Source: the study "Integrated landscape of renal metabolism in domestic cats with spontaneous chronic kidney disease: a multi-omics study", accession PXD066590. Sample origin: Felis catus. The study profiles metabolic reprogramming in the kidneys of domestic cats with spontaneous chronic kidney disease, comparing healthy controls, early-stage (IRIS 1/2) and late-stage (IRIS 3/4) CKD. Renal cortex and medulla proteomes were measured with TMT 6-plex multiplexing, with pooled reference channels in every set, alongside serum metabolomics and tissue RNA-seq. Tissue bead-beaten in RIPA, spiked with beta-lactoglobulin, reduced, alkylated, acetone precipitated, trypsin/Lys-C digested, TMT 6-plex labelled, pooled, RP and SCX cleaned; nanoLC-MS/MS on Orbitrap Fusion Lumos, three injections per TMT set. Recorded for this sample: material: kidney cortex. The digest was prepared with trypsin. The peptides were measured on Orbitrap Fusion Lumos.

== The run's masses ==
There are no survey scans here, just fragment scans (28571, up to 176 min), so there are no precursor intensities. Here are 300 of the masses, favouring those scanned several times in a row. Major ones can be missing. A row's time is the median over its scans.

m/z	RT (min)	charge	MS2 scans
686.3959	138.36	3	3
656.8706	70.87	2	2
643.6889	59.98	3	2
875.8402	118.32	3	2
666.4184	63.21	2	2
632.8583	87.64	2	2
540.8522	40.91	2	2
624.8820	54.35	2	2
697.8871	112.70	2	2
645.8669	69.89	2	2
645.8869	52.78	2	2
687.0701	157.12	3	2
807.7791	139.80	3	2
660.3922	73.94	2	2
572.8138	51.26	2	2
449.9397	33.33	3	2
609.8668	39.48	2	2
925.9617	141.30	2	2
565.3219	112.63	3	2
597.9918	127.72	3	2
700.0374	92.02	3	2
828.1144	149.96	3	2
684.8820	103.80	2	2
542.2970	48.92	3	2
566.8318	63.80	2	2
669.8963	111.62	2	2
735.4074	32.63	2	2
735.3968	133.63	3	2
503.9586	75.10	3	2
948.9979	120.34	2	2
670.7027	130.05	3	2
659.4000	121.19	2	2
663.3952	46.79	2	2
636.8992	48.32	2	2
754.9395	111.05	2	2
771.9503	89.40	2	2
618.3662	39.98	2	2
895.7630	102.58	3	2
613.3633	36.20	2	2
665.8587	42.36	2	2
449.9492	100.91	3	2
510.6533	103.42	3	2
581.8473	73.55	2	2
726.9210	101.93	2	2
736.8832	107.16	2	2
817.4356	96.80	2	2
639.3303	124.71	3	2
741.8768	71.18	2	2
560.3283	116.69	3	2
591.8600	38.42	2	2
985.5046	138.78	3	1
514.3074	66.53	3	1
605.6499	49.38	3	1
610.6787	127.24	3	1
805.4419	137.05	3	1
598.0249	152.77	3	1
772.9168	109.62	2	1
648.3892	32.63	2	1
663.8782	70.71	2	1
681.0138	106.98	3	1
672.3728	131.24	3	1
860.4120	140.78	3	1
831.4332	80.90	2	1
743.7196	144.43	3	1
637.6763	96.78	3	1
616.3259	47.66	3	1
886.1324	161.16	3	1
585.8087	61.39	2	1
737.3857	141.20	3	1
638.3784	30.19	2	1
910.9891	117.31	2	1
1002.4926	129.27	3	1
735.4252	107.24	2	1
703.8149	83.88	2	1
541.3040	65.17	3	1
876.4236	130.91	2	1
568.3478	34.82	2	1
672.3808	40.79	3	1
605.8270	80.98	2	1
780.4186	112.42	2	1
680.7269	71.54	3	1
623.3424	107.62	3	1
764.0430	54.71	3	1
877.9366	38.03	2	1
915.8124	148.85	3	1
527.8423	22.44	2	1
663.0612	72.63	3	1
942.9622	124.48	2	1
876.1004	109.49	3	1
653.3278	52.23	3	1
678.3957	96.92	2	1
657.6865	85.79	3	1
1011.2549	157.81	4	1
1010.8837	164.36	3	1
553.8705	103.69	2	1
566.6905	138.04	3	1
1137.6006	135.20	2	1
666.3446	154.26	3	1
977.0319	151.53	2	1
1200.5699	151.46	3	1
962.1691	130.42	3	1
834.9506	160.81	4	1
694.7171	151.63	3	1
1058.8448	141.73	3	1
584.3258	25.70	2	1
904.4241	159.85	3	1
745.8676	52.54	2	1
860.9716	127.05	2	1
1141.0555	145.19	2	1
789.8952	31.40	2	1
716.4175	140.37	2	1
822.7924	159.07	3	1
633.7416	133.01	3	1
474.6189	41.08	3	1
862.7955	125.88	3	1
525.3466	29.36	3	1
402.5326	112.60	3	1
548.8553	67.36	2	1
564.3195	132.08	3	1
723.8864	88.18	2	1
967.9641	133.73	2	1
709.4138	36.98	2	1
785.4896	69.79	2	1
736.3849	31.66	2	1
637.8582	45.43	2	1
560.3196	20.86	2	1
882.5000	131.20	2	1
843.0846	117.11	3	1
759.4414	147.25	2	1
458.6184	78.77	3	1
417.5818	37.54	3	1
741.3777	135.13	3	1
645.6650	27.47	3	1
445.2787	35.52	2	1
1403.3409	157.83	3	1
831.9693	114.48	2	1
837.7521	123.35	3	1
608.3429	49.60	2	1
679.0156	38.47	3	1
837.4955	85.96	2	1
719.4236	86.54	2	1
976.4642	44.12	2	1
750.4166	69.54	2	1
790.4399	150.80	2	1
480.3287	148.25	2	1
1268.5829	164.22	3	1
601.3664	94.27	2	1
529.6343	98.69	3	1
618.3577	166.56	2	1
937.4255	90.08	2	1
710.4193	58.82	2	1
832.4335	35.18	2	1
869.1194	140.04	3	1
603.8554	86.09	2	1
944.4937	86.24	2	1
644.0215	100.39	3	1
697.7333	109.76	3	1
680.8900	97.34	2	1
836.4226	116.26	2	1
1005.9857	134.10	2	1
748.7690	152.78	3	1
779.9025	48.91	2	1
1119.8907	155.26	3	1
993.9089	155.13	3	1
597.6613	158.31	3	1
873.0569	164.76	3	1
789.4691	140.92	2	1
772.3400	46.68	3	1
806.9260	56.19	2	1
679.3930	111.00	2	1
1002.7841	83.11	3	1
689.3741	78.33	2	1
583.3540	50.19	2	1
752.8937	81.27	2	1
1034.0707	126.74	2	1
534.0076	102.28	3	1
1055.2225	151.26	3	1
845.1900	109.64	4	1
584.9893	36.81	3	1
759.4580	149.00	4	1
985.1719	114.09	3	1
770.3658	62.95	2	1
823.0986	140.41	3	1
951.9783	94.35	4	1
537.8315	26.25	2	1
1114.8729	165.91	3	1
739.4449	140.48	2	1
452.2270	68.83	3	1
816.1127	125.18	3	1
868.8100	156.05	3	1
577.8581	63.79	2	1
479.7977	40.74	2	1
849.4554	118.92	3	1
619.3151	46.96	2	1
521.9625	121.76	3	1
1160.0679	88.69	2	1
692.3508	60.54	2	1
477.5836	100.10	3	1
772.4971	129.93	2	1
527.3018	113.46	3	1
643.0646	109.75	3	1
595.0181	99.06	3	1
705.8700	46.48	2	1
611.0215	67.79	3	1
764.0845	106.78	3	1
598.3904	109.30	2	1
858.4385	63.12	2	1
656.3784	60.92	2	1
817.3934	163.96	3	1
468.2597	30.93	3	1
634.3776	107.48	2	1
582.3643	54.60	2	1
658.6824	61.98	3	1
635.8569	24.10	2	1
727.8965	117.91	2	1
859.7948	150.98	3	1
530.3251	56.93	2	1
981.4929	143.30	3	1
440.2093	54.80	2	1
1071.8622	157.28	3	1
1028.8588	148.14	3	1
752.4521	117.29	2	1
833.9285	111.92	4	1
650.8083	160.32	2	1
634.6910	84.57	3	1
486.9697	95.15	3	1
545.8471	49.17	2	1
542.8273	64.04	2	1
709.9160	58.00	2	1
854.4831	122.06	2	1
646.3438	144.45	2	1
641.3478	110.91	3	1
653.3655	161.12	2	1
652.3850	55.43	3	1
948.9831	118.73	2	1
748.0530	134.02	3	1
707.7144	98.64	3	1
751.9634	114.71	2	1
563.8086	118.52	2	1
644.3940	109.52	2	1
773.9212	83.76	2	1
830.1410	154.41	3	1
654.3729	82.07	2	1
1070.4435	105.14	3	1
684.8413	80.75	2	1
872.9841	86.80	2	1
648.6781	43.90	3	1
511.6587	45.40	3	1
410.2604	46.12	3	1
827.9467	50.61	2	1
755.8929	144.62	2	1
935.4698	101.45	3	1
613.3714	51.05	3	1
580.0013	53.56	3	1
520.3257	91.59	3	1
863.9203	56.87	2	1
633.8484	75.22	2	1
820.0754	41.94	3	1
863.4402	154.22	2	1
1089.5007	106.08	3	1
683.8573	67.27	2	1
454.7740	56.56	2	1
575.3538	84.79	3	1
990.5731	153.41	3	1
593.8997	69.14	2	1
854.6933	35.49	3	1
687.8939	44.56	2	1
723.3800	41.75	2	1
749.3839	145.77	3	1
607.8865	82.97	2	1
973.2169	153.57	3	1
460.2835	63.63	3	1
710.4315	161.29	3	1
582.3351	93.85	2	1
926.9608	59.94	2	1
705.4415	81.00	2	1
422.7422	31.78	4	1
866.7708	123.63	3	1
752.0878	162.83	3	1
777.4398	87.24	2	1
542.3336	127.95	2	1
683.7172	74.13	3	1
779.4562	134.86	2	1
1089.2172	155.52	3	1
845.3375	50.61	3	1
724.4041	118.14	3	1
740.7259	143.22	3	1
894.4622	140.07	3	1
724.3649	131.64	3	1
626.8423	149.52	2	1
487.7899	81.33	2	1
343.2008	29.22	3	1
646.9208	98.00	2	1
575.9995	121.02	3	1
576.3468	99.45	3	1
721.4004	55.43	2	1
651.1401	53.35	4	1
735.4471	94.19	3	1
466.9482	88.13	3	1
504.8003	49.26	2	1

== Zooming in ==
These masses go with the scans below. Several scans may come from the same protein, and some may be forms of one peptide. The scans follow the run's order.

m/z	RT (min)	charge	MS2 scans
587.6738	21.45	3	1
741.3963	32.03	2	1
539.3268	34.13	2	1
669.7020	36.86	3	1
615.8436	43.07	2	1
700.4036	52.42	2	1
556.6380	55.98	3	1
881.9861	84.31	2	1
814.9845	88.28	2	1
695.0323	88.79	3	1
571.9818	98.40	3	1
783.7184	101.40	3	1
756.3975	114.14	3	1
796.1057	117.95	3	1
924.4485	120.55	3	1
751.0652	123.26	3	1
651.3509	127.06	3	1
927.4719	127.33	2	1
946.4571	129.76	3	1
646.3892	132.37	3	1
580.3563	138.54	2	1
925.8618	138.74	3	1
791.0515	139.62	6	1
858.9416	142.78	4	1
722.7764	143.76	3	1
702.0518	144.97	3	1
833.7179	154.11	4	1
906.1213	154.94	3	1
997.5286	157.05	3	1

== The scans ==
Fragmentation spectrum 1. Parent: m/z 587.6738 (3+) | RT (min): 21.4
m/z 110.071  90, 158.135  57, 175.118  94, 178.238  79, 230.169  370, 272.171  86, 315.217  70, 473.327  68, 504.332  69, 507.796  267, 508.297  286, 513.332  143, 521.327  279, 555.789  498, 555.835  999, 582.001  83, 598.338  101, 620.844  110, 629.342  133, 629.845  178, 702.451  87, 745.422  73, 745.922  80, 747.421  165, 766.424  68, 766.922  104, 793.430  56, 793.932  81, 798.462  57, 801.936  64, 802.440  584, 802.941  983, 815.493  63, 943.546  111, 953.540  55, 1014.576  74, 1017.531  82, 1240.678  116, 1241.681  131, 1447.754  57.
Peak annotations:
y1 +R: 175.118
y2 +P: 272.171
y3(2+) +K[TMT6plex]: 315.217
y5 +GE: 815.493
y7 +GA: 943.546
y8 +A: 1014.576
y8(2+): 507.796
y10 +PE: 1240.678
y10(2+): 620.844
b2 +K[TMT6plex]Y: 521.327
b4 +PE: 747.421
b10(2+): 745.422
y5-NH3: 798.462
precursor-NH3(3+): 582.001
whole tag: 230.169
y8(2+) M+1: 508.297
b10(2+) M+1: 745.922
y10 M+1: 1241.681
Candidate: K[TMT6plex]YPEAGAGEK[TMT6plex]PR 90%; alternatively [TMT6plex]-KYPEAGAGEK[TMT6plex]PR 5%
Protein: Aminopeptidase (ENPEP, A0ABI7YXB6)

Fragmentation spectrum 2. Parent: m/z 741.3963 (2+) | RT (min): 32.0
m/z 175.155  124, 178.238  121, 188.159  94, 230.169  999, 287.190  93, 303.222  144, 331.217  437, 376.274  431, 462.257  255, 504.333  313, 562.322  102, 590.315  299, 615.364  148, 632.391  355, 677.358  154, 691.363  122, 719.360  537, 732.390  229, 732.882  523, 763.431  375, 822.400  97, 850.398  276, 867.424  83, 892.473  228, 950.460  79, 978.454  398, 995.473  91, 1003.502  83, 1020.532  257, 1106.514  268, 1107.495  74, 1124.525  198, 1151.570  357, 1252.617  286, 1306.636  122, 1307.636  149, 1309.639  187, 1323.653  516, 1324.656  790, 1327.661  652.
Peak annotations:
y1 +K[TMT6plex]: 376.274
y2 +Q: 504.333
y3 +Q: 632.391
y4 +M: 763.431
y5 +E: 892.473
y6 +Q: 1020.532
y7 +M: 1151.570
b1 +[TMT6plex]-T: 331.217
b2 +M: 462.257
b3 +Q: 590.315
b4 +E: 719.360
b5 +M: 850.398
b6 +Q: 978.454
b7 +Q: 1106.514
y3-NH3: 615.364
y6-NH3: 1003.502
a1: 303.222
a3: 562.322
a4: 691.363
a5: 822.400
a6: 950.460
precursor-H2O(2+): 732.390
precursor-NH3(2+): 732.882
whole tag: 230.169
Candidate: [TMT6plex]-TMQEMQQK[TMT6plex] 99%
Protein: Actinin alpha 4 (ACTN4, A0ABI8AA22)

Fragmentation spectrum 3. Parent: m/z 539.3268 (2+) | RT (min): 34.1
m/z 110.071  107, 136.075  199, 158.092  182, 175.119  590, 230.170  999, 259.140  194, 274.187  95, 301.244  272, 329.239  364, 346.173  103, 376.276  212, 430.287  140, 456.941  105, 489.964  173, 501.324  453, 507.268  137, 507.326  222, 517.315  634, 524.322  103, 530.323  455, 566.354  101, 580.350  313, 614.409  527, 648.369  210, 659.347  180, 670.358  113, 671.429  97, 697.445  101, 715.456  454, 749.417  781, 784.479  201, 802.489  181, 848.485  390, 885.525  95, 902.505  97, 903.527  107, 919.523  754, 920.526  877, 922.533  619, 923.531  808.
Peak annotations:
y1 +R: 175.119
y6: 648.369
y7 +T: 749.417
b1 +[TMT6plex]-V: 329.239
b2 +T: 430.287
b3 +A: 501.324
b4 +L: 614.409
b5 +T: 715.456
b6 +S: 802.489
y1-NH3: 158.092
y2-NH3: 259.140
y3-NH3: 346.173
b5-H2O: 697.445
b6-H2O: 784.479
b7-H2O: 885.525
a1: 301.244
precursor-H2O(2+): 530.323
whole tag: 230.170
Candidate: [TMT6plex]-VTALTSTR 99%
Protein: Proline dehydrogenase (PRODH2, A0ABI7WY15)

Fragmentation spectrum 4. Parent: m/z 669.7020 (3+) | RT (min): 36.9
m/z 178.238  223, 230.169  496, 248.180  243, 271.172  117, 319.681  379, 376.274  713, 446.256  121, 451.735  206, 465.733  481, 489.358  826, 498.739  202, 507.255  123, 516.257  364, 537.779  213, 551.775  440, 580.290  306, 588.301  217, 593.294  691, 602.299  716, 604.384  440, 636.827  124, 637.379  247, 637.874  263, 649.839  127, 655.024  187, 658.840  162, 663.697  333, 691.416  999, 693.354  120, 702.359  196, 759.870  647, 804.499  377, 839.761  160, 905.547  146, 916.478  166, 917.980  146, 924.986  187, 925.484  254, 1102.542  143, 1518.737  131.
Peak annotations:
y1 +K[TMT6plex]: 376.274
y2 +I: 489.358
y3 +D: 604.384
y4 +S: 691.416
y5 +L: 804.499
y6 +T: 905.547
b3(2+) +[TMT6plex]-HRD: 319.681
b5(2+) +YE: 465.733
b6(2+) +T: 516.257
b7 +A: 1102.542
b7(2+): 551.775
b8(2+) +T: 602.299
b9(2+) +L: 658.840
b10(2+) +S: 702.359
b11 +D: 1518.737
b11(2+): 759.870
b6-H2O(2+): 507.255
b8-H2O(2+): 593.294
b9-H2O(2+): 649.839
b10-H2O(2+): 693.354
precursor-H2O(3+): 663.697
whole tag: 230.169
Candidate: [TMT6plex]-HRDYETATLSDIK[TMT6plex] 99%
Protein: Actinin alpha 4 (ACTN4, A0ABI8AA22)

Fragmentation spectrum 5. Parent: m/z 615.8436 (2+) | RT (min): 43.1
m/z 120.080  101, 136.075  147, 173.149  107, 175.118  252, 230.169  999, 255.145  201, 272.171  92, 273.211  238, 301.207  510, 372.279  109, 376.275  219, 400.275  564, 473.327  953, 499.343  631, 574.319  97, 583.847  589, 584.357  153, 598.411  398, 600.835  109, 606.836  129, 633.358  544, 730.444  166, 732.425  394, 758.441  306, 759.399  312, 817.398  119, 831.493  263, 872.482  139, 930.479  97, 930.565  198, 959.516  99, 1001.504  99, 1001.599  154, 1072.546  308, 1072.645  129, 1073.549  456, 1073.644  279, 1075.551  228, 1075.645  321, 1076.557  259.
Peak annotations:
y1 +R: 175.118
y2 +P: 272.171
y7: 817.398
y8 +L: 930.479
b1 +[TMT6plex]-A: 301.207
b3 +LC[Carbamidomethyl]: 574.319
b5 +AN: 759.399
b6 +L: 872.482
b7 +S: 959.516
y2-NH3: 255.145
a1: 273.211
precursor-H2O(2+): 606.836
whole tag: 230.169
Candidate: [TMT6plex]-ALC[Carbamidomethyl]ANLSPR 99%
Protein: X-prolyl aminopeptidase 1 (XPNPEP1, A0ABI7W044)

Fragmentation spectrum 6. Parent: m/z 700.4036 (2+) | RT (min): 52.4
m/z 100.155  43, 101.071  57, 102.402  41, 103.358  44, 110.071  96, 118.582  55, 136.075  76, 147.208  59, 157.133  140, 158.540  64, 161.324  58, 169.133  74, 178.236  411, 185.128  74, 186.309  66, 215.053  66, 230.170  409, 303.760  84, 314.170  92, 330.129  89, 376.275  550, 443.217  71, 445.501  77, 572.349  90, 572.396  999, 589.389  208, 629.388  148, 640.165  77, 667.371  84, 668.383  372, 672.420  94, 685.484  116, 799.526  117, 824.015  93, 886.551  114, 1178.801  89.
Peak annotations:
y1 +K[TMT6plex]: 376.275
y3 +PV: 572.396
y4 +L: 685.484
y5 +N: 799.526
y6 +S: 886.551
b2 +AL: 185.128
b3 +E: 314.170
b4 +E: 443.217
a2: 157.133
int EEA: 330.129
whole tag: 230.170
Candidate: ALEEASNLPVK[TMT6plex] 99%
Protein: Aminopeptidase (ENPEP, A0ABI7YXB6)

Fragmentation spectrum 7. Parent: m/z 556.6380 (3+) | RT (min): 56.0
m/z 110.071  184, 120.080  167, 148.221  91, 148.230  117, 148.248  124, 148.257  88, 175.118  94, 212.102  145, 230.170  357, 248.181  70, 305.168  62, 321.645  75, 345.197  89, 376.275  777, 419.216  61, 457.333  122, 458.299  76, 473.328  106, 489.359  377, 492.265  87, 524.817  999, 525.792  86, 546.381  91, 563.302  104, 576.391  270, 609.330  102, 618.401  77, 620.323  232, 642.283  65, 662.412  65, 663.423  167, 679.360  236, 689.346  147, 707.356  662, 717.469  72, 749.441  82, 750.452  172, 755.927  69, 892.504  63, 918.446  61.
Peak annotations:
y1 +K[TMT6plex]: 376.275
y2 +L: 489.359
y3 +S: 576.391
y4 +S: 663.423
y5 +S: 750.452
b1 +[TMT6plex]-D: 345.197
b2 +F: 492.265
b3 +A: 563.302
b4 +G: 620.323
b5 +S: 707.356
b7 +PN: 918.446
b5-H2O: 689.346
a5: 679.360
int PN: 212.102
immonium F: 120.080
whole tag: 230.170
Candidate: [TMT6plex]-DFAGSPNSSSLK[TMT6plex] 99%
Protein: Calpastatin (CAST, A0ABI7WUM1)

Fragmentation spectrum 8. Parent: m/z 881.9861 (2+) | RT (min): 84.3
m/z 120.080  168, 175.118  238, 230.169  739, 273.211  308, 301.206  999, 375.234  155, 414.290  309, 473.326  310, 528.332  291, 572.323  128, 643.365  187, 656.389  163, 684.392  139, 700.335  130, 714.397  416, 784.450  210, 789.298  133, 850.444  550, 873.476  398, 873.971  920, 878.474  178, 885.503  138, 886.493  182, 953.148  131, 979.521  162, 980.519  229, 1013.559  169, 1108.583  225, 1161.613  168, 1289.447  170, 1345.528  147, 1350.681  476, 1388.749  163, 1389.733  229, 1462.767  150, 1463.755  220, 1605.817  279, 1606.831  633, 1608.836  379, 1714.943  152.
Peak annotations:
y1 +R: 175.118
y3 +IS: 375.234
y8: 878.474
y9 +T: 979.521
y13: 1462.767
b1 +[TMT6plex]-A: 301.206
b2 +I: 414.290
b3 +N: 528.332
b4 +Q: 656.389
b5 +Q: 784.450
b6 +T: 885.503
b8 +GA: 1013.559
b11 +FVE: 1388.749
a1: 273.211
precursor-NH3(2+): 873.476
immonium F: 120.080
whole tag: 230.169
Candidate: [TMT6plex]-AINQQTGAFVEISR 99%
Protein: K Homology domain-containing protein (KHSRP, A0ABI8ASL3)

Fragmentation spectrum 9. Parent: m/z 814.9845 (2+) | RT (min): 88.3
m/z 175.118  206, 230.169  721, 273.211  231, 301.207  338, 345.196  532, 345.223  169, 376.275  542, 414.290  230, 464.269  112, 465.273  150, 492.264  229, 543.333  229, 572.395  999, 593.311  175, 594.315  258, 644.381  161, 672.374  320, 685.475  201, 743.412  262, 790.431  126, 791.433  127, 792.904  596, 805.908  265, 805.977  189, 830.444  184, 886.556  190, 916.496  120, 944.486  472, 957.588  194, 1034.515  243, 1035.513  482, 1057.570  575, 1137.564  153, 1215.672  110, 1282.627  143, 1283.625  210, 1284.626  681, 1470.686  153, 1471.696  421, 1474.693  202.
Relative to scan 6, this peptide measures about 229.16 Da heavier. Shared peaks include that scan's y1, y3, y4 and y6. Moved by the same mass: scan 6's b2 to 414.290, b3 to 543.333, b4 to 672.374.
Peak annotations:
y1 +K[TMT6plex]: 376.275
y3 +PV: 572.395
y4 +L: 685.475
y6 +SN: 886.556
y7 +A: 957.588
y9 +EE: 1215.672
b1 +[TMT6plex]-A: 301.207
b2 +L: 414.290
b3 +E: 543.333
b4 +E: 672.374
b5 +A: 743.412
b6 +S: 830.444
b7 +N: 944.486
b8 +L: 1057.570
a1: 273.211
a4: 644.381
a7: 916.496
precursor-H2O(2+): 805.977
whole tag: 230.169
Candidate: [TMT6plex]-ALEEASNLPVK[TMT6plex] 99%
Protein: Aminopeptidase (ENPEP, A0ABI7YXB6)

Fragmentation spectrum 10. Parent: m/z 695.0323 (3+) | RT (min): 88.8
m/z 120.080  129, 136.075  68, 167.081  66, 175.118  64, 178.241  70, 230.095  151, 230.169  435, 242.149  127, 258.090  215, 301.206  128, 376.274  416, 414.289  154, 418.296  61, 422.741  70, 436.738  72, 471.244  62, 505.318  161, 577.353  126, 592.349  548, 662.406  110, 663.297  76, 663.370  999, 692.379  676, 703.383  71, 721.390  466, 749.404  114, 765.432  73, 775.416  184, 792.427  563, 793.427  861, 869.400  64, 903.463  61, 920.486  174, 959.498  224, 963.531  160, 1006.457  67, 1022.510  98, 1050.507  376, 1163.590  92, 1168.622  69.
Peak annotations:
y1 +K[TMT6plex]: 376.274
y2 +E: 505.318
y3 +S: 592.349
y4 +E: 721.390
y5 +A: 792.427
y6 +Q: 920.486
b1 +[TMT6plex]-A: 301.206
b2 +I: 414.289
b3 +Y: 577.353
b4 +D: 692.379
b5 +T: 793.427
b7 +PC[Carbamidomethyl]: 1050.507
b8 +I: 1163.590
y4-H2O: 703.383
y6-NH3: 903.463
b5-H2O: 775.416
a5: 765.432
a7: 1022.510
int PC[Carbamidomethyl]-CO: 230.095
int IQ: 242.149
int PC[Carbamidomethyl]: 258.090
immonium Y: 136.075
whole tag: 230.169
Candidate: [TMT6plex]-AIYDTPC[Carbamidomethyl]IQAESEK[TMT6plex] 99%
Protein: PCI domain-containing protein (PSMD12, A0ABI8A307)

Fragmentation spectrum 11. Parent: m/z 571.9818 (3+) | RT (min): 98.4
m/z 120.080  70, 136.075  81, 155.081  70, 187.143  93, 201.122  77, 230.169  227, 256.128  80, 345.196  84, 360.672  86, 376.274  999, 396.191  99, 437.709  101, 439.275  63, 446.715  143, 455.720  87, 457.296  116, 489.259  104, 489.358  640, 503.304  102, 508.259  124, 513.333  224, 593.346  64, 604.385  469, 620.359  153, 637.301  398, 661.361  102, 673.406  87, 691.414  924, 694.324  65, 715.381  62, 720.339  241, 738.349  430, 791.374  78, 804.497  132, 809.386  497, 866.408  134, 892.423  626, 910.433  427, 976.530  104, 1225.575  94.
Compared with scan 4, this peptide measures about 293.16 Da lighter. Shared peaks include that scan's y1, y2, y3, y4 and y5. Moved by the same mass: scan 4's b7 to 809.386 (b5 here), b11 to 1225.575 (b9 here).
Peak annotations:
y1 +K[TMT6plex]: 376.274
y2 +I: 489.358
y3 +D: 604.385
y4 +S: 691.414
y5 +L: 804.497
b1 +[TMT6plex]-D: 345.196
b2 +Y: 508.259
b3 +E: 637.301
b4 +T: 738.349
b5 +A: 809.386
b6 +T: 910.433
b9 +LSD: 1225.575
y4-H2O: 673.406
b4-H2O: 720.339
b5-H2O: 791.374
b6-H2O: 892.423
int LS: 201.122
immonium Y: 136.075
whole tag: 230.169
Candidate: [TMT6plex]-DYETATLSDIK[TMT6plex] 99%
Protein: Actinin alpha 4 (ACTN4, A0ABI8AA22)

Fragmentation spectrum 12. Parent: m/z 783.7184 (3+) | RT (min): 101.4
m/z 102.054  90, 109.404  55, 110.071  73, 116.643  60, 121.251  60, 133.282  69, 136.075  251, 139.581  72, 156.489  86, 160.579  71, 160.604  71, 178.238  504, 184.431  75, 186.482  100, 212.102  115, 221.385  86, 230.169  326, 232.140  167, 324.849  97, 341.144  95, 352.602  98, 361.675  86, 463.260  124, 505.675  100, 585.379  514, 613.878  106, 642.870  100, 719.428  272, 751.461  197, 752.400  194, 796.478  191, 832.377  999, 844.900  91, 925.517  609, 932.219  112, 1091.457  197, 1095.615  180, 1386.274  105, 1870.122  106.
Peak annotations:
y2 +GR: 232.140
y8: 832.377
y11 +SGD: 1091.457
b3 +[TMT6plex]-IIE: 585.379
b5 +PN: 796.478
b6 +E: 925.517
b8 +VA: 1095.615
int PN: 212.102
int EPN: 341.144
immonium E: 102.054
immonium Y: 136.075
whole tag: 230.169
Candidate: [TMT6plex]-IIEPNEVAYSGDPGTETDGR 90%
Protein: X-prolyl aminopeptidase 1 (XPNPEP1, A0ABI7W044)

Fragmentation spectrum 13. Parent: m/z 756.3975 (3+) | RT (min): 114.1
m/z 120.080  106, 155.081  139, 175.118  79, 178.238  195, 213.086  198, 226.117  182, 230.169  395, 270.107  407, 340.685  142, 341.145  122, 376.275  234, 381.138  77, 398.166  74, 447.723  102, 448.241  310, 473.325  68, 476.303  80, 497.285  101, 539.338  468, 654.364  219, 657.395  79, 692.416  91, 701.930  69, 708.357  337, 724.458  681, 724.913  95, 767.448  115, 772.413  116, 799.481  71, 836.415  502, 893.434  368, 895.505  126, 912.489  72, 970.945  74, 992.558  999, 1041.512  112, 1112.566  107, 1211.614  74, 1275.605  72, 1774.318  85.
Peak annotations:
y1 +K[TMT6plex]: 376.275
y2 +Y: 539.338
y3 +D: 654.364
y4 +L: 767.448
y6 +GA: 895.505
y7 +P: 992.558
b2 +[TMT6plex]-M[Oxidation]A: 448.241
b4 +PY: 708.357
b5 +Q: 836.415
b6 +G: 893.434
b5-CH4SO: 772.413
b8-CH4SO: 1041.512
b10-CH4SO: 1211.614
int GP: 155.081
int PD: 213.086
int PGA: 226.117
int GPD: 270.107
int GPDA: 341.145
int QGPD: 398.166
whole tag: 230.169
Candidate: [TMT6plex]-M[Oxidation]APYQGPDAVPGALDYK[TMT6plex] 99%
Protein: Actinin alpha 4 (ACTN4, A0ABI8AA22)

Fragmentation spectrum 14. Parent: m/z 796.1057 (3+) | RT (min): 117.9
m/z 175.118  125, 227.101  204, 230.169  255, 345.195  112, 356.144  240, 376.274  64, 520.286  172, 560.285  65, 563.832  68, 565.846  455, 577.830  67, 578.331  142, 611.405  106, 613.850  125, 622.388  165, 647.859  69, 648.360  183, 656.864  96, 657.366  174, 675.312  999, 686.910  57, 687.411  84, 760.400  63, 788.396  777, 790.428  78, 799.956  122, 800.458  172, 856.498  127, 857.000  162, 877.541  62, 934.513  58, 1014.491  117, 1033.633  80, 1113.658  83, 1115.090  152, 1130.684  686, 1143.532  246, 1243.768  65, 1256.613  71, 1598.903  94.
Peak annotations:
y1 +R: 175.118
y4 +PFT: 520.286
y5 +K[TMT6plex]: 877.541
y7 +GV: 1033.633
y8 +P: 1130.684
y8(2+): 565.846
y9 +L: 1243.768
y9(2+): 622.388
y10(2+) +E: 686.910
y12 +PE: 1598.903
y12(2+): 799.956
y13(2+) +L: 856.498
b1 +[TMT6plex]-D: 345.195
b3 +TN: 560.285
b4 +D: 675.312
b5 +L: 788.396
b7 +PE: 1014.491
b8 +E: 1143.532
b9 +L: 1256.613
y8-NH3: 1113.658
a5: 760.400
precursor-NH3(3+): 790.428
int PE: 227.101
int PEE: 356.144
int PGVK[TMT6plex]: 611.405
whole tag: 230.169
y10(2+) M+1: 687.411
y12(2+) M+1: 800.458
y13(2+) M+1: 857.000
Candidate: [TMT6plex]-DTNDLPEELPGVK[TMT6plex]PFTR 99%
Protein: Methylmalonyl-CoA mutase, mitochondrial (MMUT, A0ABI7YG47)

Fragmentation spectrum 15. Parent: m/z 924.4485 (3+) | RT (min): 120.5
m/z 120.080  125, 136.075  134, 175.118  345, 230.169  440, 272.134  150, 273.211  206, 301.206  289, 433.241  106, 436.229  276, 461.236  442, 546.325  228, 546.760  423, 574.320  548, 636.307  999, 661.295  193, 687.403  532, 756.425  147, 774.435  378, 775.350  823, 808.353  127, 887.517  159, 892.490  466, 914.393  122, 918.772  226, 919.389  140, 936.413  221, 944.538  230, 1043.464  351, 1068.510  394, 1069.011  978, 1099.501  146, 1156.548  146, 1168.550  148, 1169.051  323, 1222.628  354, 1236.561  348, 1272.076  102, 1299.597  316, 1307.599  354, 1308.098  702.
Peak annotations:
y1 +R: 175.118
y3 +FN: 436.229
y5 +AE: 636.307
y7 +GD: 808.353
y8 +Q: 936.413
y9(2+) +R: 546.760
y11(2+) +ND: 661.295
y13(2+) +VE: 775.350
y15(2+) +YD: 914.393
y19(2+): 1099.501
b1 +[TMT6plex]-A: 301.206
b2 +C[Carbamidomethyl]: 461.236
b3 +L: 574.320
b4 +I: 687.403
b5 +S: 774.435
b6 +L: 887.517
b7 +G: 944.538
b9 +YD: 1222.628
b17(2+): 1068.510
b19(2+) +AE: 1168.550
y2-NH3: 272.134
y8-NH3: 919.389
b5-H2O: 756.425
a1: 273.211
a2: 433.241
a3: 546.325
precursor-NH3(3+): 918.772
immonium F: 120.080
immonium Y: 136.075
whole tag: 230.169
b17(2+) M+1: 1069.011
b19(2+) M+1: 1169.051
Candidate: [TMT6plex]-AC[Carbamidomethyl]LISLGYDVENDRQGDAEFNR 99%
Protein: Actinin alpha 4 (ACTN4, A0ABI8AA22)

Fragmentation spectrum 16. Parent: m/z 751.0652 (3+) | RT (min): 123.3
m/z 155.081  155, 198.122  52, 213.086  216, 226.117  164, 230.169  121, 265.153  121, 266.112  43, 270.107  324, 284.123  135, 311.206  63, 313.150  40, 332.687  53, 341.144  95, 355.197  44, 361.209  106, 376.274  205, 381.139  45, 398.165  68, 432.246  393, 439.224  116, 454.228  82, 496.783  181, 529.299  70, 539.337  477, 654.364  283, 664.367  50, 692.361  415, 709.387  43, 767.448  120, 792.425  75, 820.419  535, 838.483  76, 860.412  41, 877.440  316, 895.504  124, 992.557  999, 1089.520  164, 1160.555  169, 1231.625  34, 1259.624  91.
Compared with scan 13, the neutral mass is about 16.00 Da lighter. The peaks in common include that scan's y1, y2, y3, y4, y6 and y7. Moved by the same mass: that scan's b2 to 432.246, b4 to 692.361, b5 to 820.419, b6 to 877.440.
Peak annotations:
y1 +K[TMT6plex]: 376.274
y2 +Y: 539.337
y3 +D: 654.364
y4 +L: 767.448
y5 +A: 838.483
y6 +G: 895.504
y7 +P: 992.557
y7(2+): 496.783
b1 +[TMT6plex]-M: 361.209
b2 +A: 432.246
b3 +P: 529.299
b4 +Y: 692.361
b5 +Q: 820.419
b6 +G: 877.440
b8 +PD: 1089.520
b9 +A: 1160.555
b10 +V: 1259.624
b6-NH3: 860.412
a4: 664.367
a5: 792.425
a10: 1231.625
int GP: 155.081
int PD: 213.086
int PGA: 226.117
int GPD: 270.107
int PDA: 284.123
int GPDA: 341.144
int QGPD: 398.165
int PGALD: 454.228
whole tag: 230.169
Candidate: [TMT6plex]-MAPYQGPDAVPGALDYK[TMT6plex] 99%
Protein: Actinin alpha 4 (ACTN4, A0ABI8AA22)

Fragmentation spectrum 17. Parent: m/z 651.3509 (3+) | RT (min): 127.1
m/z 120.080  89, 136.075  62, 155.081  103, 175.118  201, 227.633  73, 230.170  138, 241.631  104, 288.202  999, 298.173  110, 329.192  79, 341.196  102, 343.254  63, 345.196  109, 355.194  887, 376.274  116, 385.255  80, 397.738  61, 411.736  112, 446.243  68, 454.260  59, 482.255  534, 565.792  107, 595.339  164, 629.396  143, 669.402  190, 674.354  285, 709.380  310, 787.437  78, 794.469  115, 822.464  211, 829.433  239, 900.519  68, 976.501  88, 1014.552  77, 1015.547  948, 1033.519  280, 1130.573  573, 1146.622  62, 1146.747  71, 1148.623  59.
Peak annotations:
y1 +R: 175.118
y2 +L: 288.202
y3 +P: 385.255
y6 +GLN: 669.402
y7 +C[Carbamidomethyl]: 829.433
y8 +F: 976.501
y9 +G: 1033.519
y10 +P: 1130.573
y10(2+): 565.792
b1 +[TMT6plex]-D: 345.196
b2 +H: 482.255
b2(2+): 241.631
b3 +I: 595.339
b3(2+): 298.173
b4 +N: 709.380
b4(2+): 355.194
b5 +L: 822.464
b5(2+): 411.736
a2: 454.260
a5: 794.469
int PG: 155.081
immonium F: 120.080
whole tag: 230.170
Candidate: [TMT6plex]-DHINLPGFC[Carbamidomethyl]GLNPLR 99%
Protein: Purine nucleoside phosphorylase (PNP, A0ABI7XWD4)
Apparently also in the isolation window: [TMT6plex]-SEIDLLDIR (2+), giving b2 446.243, y5 629.396, b4 674.354, b5 787.437, b6 900.519, b7 1015.547

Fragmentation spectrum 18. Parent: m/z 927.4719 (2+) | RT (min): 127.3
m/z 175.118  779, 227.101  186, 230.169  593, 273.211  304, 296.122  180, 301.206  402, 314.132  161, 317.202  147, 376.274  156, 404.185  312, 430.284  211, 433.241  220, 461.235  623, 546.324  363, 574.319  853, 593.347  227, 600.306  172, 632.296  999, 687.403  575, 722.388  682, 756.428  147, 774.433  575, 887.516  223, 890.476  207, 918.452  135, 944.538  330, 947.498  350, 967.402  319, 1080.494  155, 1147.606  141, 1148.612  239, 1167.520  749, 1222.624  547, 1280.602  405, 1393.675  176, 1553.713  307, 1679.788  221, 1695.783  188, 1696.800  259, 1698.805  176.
Relative to scan 15, the neutral mass is about 917.39 Da lighter. Shared peaks include that scan's b2, b3, b4, b5, b6, b7, b9 and y1.
Peak annotations:
y1 +R: 175.118
y3 +ND: 404.185
y5 +VE: 632.296
y8 +GYD: 967.402
y9 +L: 1080.494
y10 +S: 1167.520
y11 +I: 1280.602
y12 +L: 1393.675
y13 +C[Carbamidomethyl]: 1553.713
b1 +[TMT6plex]-A: 301.206
b2 +C[Carbamidomethyl]: 461.235
b3 +L: 574.319
b4 +I: 687.403
b5 +S: 774.433
b6 +L: 887.516
b7 +G: 944.538
b9 +YD: 1222.624
b5-H2O: 756.428
a1: 273.211
a2: 433.241
a3: 546.324
precursor-H2O(2+): 918.452
whole tag: 230.169
Candidate: [TMT6plex]-AC[Carbamidomethyl]LISLGYDVENDR 90%
Protein: Actinin alpha 4 (ACTN4, A0ABI8AA22)

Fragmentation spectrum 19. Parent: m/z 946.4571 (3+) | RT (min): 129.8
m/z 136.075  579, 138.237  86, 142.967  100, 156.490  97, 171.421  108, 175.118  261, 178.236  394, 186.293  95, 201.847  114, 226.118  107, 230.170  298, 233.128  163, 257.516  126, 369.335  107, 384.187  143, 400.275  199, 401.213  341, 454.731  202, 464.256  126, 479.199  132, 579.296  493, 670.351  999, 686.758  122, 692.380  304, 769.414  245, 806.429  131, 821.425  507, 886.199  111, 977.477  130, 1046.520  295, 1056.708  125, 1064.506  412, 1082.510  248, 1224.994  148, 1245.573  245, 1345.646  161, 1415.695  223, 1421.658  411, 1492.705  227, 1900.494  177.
Peak annotations:
y1 +R: 175.118
y3 +PE: 401.213
y6 +PTA: 670.351
y7 +V: 769.414
y9 +NY: 1046.520
y12 +PYD: 1421.658
y13 +A: 1492.705
b3 +[TMT6plex]-YAD: 579.296
b4 +I: 692.380
b5 +E: 821.425
b8 +SSS: 1082.510
b9 +Y: 1245.573
b11 +VA: 1415.695
y3-NH3: 384.187
b7-H2O: 977.477
b8-H2O: 1064.506
immonium Y: 136.075
whole tag: 230.170
Candidate: [TMT6plex]-YADIESSSYVAPYDNYVPTAPER isolated at M+1 99%
Protein: Platelet-derived growth factor receptor beta (PDGFRB, A0ABI7YSN9)

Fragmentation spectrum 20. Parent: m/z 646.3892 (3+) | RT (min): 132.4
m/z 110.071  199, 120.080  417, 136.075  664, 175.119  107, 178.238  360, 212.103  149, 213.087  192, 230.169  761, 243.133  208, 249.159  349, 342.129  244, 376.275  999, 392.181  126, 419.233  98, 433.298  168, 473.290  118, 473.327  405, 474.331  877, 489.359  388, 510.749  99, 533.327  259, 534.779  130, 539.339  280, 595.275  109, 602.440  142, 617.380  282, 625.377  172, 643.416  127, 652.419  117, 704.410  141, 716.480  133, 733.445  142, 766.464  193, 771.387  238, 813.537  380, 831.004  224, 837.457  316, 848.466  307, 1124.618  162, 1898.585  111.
Peak annotations:
y1 +K[TMT6plex]: 376.275
y2 +I: 489.359
y3 +L: 602.440
y4 +N: 716.480
y5 +P: 813.537
y7(2+) +K[TMT6plex]D: 643.416
y10(2+) +DFL: 831.004
b3 +YLD: 392.181
b7: 1124.618
a2: 249.159
int DFLK[TMT6plex]: 733.445
immonium F: 120.080
immonium Y: 136.075
whole tag: 230.169
Candidate: YLDFLK[TMT6plex]DPNLIK[TMT6plex] 99%
Protein: Aminopeptidase (ENPEP, A0ABI7YXB6)

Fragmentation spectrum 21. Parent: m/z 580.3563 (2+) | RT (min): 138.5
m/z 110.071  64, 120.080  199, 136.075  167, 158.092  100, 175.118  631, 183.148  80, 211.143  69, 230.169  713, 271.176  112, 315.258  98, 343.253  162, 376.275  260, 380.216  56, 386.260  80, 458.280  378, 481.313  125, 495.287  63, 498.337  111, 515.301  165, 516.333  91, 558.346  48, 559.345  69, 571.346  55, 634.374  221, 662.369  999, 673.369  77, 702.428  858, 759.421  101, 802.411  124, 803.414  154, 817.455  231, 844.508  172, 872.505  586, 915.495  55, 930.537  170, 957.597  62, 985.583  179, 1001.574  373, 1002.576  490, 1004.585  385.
Peak annotations:
y1 +R: 175.118
y4 +PLL: 498.337
y6 +GF: 702.428
y7 +D: 817.455
b1 +[TMT6plex]-L: 343.253
b2 +D: 458.280
b3 +G: 515.301
b4 +F: 662.369
b5 +P: 759.421
b6 +L: 872.505
b7 +L: 985.583
y1-NH3: 158.092
y2-NH3: 271.176
y4-NH3: 481.313
a1: 315.258
a4: 634.374
a6: 844.508
a7: 957.597
precursor-H2O(2+): 571.346
int PL-CO: 183.148
int PL: 211.143
immonium F: 120.080
whole tag: 230.169
Candidate: [TMT6plex]-LDGFPLLR 99%
Protein: U2A'/phosphoprotein 32 family A C-terminal domain-containing protein (SNRPA1, A0ABI7WF99)

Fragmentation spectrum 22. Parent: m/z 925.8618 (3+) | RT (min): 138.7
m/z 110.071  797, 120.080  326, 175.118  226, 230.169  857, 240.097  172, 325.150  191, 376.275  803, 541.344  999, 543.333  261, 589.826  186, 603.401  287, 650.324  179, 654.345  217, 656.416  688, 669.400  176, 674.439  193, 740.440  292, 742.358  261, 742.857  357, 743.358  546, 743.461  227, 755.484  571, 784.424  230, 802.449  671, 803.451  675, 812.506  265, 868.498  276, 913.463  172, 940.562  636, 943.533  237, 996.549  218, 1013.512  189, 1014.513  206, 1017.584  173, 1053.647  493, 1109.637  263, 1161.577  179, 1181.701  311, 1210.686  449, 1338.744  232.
Peak annotations:
y1 +R: 175.118
y5: 541.344
y6 +Q: 669.400
y7 +A: 740.440
y8 +Q: 868.498
y9 +Q: 996.549
y10 +L: 1109.637
y11 +T: 1210.686
y12 +Q: 1338.744
b3 +[TMT6plex]-ALE: 543.333
b4 +L: 656.416
b5 +V: 755.484
b6 +G: 812.506
b7 +Q: 940.562
b8 +L: 1053.647
b9 +Q: 1181.701
whole tag: 230.169
Candidate: [TMT6plex]-ALELVGQLQQQQTLQQAQPGLVR 99%
Protein: Huntingtin interacting protein 1 related (HIP1R, A0ABI7YNX3)

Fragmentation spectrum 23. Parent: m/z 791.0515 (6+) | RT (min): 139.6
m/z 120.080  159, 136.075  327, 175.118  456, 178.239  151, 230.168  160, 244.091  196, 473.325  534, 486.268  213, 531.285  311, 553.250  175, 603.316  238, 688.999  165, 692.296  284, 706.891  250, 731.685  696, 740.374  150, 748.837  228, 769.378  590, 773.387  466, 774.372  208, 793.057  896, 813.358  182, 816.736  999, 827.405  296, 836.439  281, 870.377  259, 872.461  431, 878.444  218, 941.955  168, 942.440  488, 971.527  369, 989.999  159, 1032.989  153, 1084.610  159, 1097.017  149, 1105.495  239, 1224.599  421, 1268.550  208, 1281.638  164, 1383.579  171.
Peak annotations:
y1 +R: 175.118
y5: 603.316
y6 +H: 740.374
y7 +S: 827.405
y8 +D: 942.440
y9 +Y: 1105.495
y9(2+): 553.250
y10 +Y: 1268.550
y11 +D: 1383.579
y11(2+): 692.296
y12(2+) +L: 748.837
y13(2+) +E: 813.358
y14(2+) +N: 870.377
b16(2+): 1032.989
b16(3+): 688.999
b17(2+) +Q: 1097.017
b17(3+): 731.685
b18(3+) +I: 769.378
b19(3+) +A: 793.057
b20(2+) +A: 1224.599
b20(3+): 816.736
b12-H2O(2+): 774.372
int QD: 244.091
immonium F: 120.080
immonium Y: 136.075
whole tag: 230.168
Candidate: [TMT6plex]-HEAFESDLAAHQDRVEQIAAIAQELNELDYYDSHNVNTR 90%
Protein: Actinin alpha 4 (ACTN4, A0ABI8AA22)

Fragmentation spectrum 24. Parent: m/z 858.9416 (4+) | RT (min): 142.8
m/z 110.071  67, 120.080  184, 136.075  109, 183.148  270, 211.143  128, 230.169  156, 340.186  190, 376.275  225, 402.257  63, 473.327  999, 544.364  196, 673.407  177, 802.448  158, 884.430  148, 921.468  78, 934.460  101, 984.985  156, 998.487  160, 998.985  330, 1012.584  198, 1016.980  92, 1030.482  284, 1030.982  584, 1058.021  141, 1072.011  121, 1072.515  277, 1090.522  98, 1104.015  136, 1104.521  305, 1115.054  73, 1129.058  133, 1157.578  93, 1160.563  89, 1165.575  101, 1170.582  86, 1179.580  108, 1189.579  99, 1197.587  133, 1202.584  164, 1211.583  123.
Peak annotations:
y1 +K[TMT6plex]: 376.275
y2 +P: 473.327
y3 +A: 544.364
y4 +E: 673.407
y5 +E: 802.448
y7 +PI: 1012.584
b2 +[TMT6plex]-AT: 402.257
b14(2+): 884.430
b16(2+) +YE: 1030.482
b17(2+) +F: 1104.015
b18(2+) +L: 1160.563
b7-H2O: 921.468
int PI-CO: 183.148
int PI: 211.143
int PIE: 340.186
immonium F: 120.080
immonium Y: 136.075
whole tag: 230.169
b16(2+) M+1: 1030.982
b17(2+) M+1: 1104.521
Candidate: [TMT6plex]-ATFM[Oxidation]VGSYGPRPEEYEFLTPIEEAPK[TMT6plex] 90%
Protein: Rho GDP dissociation inhibitor beta (ARHGDIB, A0ABI7ZW65)

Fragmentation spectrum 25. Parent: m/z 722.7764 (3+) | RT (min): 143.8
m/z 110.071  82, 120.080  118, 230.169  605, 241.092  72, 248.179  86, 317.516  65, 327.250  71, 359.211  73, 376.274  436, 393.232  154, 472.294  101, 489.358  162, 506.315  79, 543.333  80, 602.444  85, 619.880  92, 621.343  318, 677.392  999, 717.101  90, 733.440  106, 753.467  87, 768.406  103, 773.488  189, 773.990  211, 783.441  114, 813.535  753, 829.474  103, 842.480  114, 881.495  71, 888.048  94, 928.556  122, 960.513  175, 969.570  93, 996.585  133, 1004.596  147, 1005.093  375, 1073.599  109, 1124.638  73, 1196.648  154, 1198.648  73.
Relative to scan 20, the neutral mass is about 229.16 Da heavier. Recurring here: that scan's y1, y2, y3 and y5. Moved by the same mass: scan 20's b3 to 621.343.
Peak annotations:
y1 +K[TMT6plex]: 376.274
y2 +I: 489.358
y3 +L: 602.444
y5 +PN: 813.535
y6 +D: 928.556
y9(2+) +FLK[TMT6plex]: 773.488
b1 +[TMT6plex]-Y: 393.232
b2 +L: 506.315
b3 +D: 621.343
b4 +F: 768.406
b5 +L: 881.495
b6(2+) +K[TMT6plex]: 619.880
b7(2+) +D: 677.392
precursor-NH3(3+): 717.101
int DFLK[TMT6plex]: 733.440
immonium F: 120.080
whole tag: 230.169
y9(2+) M+1: 773.990
Candidate: [TMT6plex]-YLDFLK[TMT6plex]DPNLIK[TMT6plex] 99%
Protein: Aminopeptidase (ENPEP, A0ABI7YXB6)

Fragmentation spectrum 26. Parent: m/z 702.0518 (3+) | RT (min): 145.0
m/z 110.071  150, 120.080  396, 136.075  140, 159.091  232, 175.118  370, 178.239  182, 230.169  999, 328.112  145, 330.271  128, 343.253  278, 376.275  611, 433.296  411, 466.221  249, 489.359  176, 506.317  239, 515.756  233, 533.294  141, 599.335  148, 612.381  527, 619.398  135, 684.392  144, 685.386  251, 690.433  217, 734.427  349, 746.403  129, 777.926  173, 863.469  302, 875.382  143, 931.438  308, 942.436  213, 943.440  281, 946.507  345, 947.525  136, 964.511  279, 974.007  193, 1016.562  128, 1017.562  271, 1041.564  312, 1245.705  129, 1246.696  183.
Peak annotations:
y1 +K[TMT6plex]: 376.275
y2 +G: 433.296
y5 +GSL: 690.433
b3 +[TMT6plex]-GM[Oxidation]V: 533.294
b7: 931.438
whole tag: 230.169
Candidate: [TMT6plex]-GM[Oxidation]VPDDAVEALAGSLGK[TMT6plex] 90%
Protein: Calpastatin (CAST, A0ABI7WUM1)

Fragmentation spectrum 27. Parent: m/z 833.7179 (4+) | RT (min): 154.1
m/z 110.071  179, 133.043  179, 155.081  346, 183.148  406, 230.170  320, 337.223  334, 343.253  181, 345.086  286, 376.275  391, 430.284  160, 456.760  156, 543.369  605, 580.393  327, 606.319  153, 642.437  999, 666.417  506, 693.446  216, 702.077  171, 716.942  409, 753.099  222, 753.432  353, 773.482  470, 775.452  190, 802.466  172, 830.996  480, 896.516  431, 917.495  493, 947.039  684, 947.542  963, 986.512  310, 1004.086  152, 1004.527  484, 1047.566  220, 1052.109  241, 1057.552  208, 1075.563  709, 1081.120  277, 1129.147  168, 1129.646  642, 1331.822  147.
Peak annotations:
y1 +K[TMT6plex]: 376.275
y6(2+): 580.393
y8 +GD: 1331.822
y8(2+): 666.417
y9(2+) +T: 716.942
y10(2+) +L: 773.482
y11(2+) +D: 830.996
y12(2+) +M: 896.516
y13(2+) +T: 947.039
y15(2+) +PI: 1052.109
y17(2+) +PG: 1129.147
y17(3+): 753.099
b1 +[TMT6plex]-L: 343.253
b2 +S: 430.284
b3 +L: 543.369
b4 +V: 642.437
b5 +C[Carbamidomethyl]: 802.466
b6 +D: 917.495
b7 +S: 1004.527
b8 +A: 1075.563
b7-H2O: 986.512
b8-H2O: 1057.552
a8: 1047.566
int PG: 155.081
immonium C(cam): 133.043
whole tag: 230.170
y17(3+) M+1: 753.432
y13(2+) M+1: 947.542
Candidate: [TMT6plex]-LSLVC[Carbamidomethyl]DSAPGPITMDLTGDLEALK[TMT6plex]K[TMT6plex] 99%
Protein: Rho GDP dissociation inhibitor beta (ARHGDIB, A0ABI7ZW65)

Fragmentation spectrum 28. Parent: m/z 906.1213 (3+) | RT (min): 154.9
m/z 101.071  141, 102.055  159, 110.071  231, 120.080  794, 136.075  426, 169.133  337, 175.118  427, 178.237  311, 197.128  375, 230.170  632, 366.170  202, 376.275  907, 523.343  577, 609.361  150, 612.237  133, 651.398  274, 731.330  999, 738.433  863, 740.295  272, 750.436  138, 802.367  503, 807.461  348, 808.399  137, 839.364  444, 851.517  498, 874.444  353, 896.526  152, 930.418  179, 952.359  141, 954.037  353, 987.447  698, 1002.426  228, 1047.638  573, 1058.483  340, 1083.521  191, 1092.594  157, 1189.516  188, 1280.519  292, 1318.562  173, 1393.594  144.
Peak annotations:
y1 +K[TMT6plex]: 376.275
y2 +F: 523.343
y3 +Q: 651.398
y4 +S: 738.433
y5 +L: 851.517
y7 +PV: 1047.638
b6: 612.237
b7 +Q: 740.295
b8 +V: 839.364
b9 +Y: 1002.426
b11 +YD: 1280.519
b12 +L: 1393.594
int PV-CO: 169.133
int PV: 197.128
immonium Q: 101.071
immonium E: 102.055
immonium H: 110.071
immonium F: 120.080
immonium Y: 136.075
whole tag: 230.170
Candidate: DNSASHQVYYDLFEPVLSQFK[TMT6plex] 99%
Protein: Protein FAM151A (FAM151A, A0ABI7YS76)

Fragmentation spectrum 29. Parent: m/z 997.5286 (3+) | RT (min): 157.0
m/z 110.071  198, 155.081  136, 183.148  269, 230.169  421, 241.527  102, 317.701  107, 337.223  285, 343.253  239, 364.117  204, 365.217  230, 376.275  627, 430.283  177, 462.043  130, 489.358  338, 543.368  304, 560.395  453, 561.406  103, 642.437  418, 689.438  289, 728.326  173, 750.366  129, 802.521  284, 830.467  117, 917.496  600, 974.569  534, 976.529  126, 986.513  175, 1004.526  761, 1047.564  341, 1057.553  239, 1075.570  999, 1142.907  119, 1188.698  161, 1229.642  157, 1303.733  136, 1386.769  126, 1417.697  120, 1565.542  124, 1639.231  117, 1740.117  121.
Compared with scan 27, the neutral mass is about 341.28 Da lighter. Shared peaks include that scan's b1, b2, b3, b4, b6, b7, b8 and y1.
Peak annotations:
y1 +K[TMT6plex]: 376.275
y2 +L: 489.358
y3 +A: 560.395
y4 +E: 689.438
y5 +L: 802.521
y7 +GD: 974.569
y9 +LT: 1188.698
y10 +D: 1303.733
b1 +[TMT6plex]-L: 343.253
b2 +S: 430.283
b3 +L: 543.368
b4 +V: 642.437
b6 +C[Carbamidomethyl]D: 917.496
b7 +S: 1004.526
b8 +A: 1075.570
b10 +PG: 1229.642
y11-CH4SO: 1386.769
b7-H2O: 986.513
b8-H2O: 1057.553
a7: 976.529
a8: 1047.564
int PG: 155.081
int TM[Oxidation]D: 364.117
int PGPI: 365.217
whole tag: 230.169
Candidate: [TMT6plex]-LSLVC[Carbamidomethyl]DSAPGPITM[Oxidation]DLTGDLEALK[TMT6plex] 99%
Protein: Rho GDP dissociation inhibitor beta (ARHGDIB, A0ABI7ZW65)

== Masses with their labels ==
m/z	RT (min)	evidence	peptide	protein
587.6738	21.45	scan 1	K[TMT6plex]YPEAGAGEK[TMT6plex]PR (site uncertain)	ENPEP
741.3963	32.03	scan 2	[TMT6plex]-TMQEMQQK[TMT6plex]	ACTN4
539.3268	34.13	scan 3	[TMT6plex]-VTALTSTR	PRODH2
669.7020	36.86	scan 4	[TMT6plex]-HRDYETATLSDIK[TMT6plex]	ACTN4
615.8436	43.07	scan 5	[TMT6plex]-ALC[Carbamidomethyl]ANLSPR	XPNPEP1
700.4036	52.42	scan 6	ALEEASNLPVK[TMT6plex]	ENPEP
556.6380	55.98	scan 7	[TMT6plex]-DFAGSPNSSSLK[TMT6plex]	CAST
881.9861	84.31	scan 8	[TMT6plex]-AINQQTGAFVEISR	KHSRP
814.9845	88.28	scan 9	[TMT6plex]-ALEEASNLPVK[TMT6plex]	ENPEP
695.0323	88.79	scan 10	[TMT6plex]-AIYDTPC[Carbamidomethyl]IQAESEK[TMT6plex]	PSMD12
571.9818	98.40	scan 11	[TMT6plex]-DYETATLSDIK[TMT6plex]	ACTN4
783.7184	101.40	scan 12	[TMT6plex]-IIEPNEVAYSGDPGTETDGR	XPNPEP1
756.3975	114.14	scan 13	[TMT6plex]-M[Oxidation]APYQGPDAVPGALDYK[TMT6plex]	ACTN4
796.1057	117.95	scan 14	[TMT6plex]-DTNDLPEELPGVK[TMT6plex]PFTR	MMUT
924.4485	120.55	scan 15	[TMT6plex]-AC[Carbamidomethyl]LISLGYDVENDRQGDAEFNR	ACTN4
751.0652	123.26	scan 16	[TMT6plex]-MAPYQGPDAVPGALDYK[TMT6plex]	ACTN4
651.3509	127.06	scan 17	[TMT6plex]-DHINLPGFC[Carbamidomethyl]GLNPLR	PNP
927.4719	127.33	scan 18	[TMT6plex]-AC[Carbamidomethyl]LISLGYDVENDR	ACTN4
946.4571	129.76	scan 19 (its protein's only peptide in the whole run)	[TMT6plex]-YADIESSSYVAPYDNYVPTAPER isolated at M+1	PDGFRB (rests on one peptide)
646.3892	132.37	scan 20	YLDFLK[TMT6plex]DPNLIK[TMT6plex]	ENPEP
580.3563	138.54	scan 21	[TMT6plex]-LDGFPLLR	SNRPA1
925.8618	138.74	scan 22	[TMT6plex]-ALELVGQLQQQQTLQQAQPGLVR	HIP1R
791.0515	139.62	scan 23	[TMT6plex]-HEAFESDLAAHQDRVEQIAAIAQELNELDYYDSHNVNTR	ACTN4
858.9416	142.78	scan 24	[TMT6plex]-ATFM[Oxidation]VGSYGPRPEEYEFLTPIEEAPK[TMT6plex]	ARHGDIB
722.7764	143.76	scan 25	[TMT6plex]-YLDFLK[TMT6plex]DPNLIK[TMT6plex]	ENPEP
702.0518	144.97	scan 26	[TMT6plex]-GM[Oxidation]VPDDAVEALAGSLGK[TMT6plex]	CAST
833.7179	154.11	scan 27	[TMT6plex]-LSLVC[Carbamidomethyl]DSAPGPITMDLTGDLEALK[TMT6plex]K[TMT6plex]	ARHGDIB
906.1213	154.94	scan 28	DNSASHQVYYDLFEPVLSQFK[TMT6plex]	FAM151A
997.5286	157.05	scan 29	[TMT6plex]-LSLVC[Carbamidomethyl]DSAPGPITM[Oxidation]DLTGDLEALK[TMT6plex]	ARHGDIB

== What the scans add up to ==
- Scans 1, 6, 9, 20 and 25: 3 peptides of Aminopeptidase (ENPEP, A0ABI7YXB6). These scans cover residues 517-527, 830-841 and 909-920 of its 952 residues.
- Scans 2, 4, 11, 13, 15, 16, 18 and 23: 7 peptides of Actinin alpha 4 (ACTN4, A0ABI8AA22). These scans cover residues 437-444, 551-563, 569-607, 905-926 and 996-1012 of its 1078 residues.
- Scans 5 and 12: 2 peptides of X-prolyl aminopeptidase 1 (XPNPEP1, A0ABI7W044). These scans cover residues 29-48 and 325-333 of its 671 residues.
- Scans 7 and 26: 2 peptides of Calpastatin (CAST, A0ABI7WUM1). These scans cover residues 512-528 and 603-614 of its 799 residues.
- Scans 24, 27 and 29: 3 peptides of Rho GDP dissociation inhibitor beta (ARHGDIB, A0ABI7ZW65). These scans cover residues 110-134 and 177-202 of its 239 residues.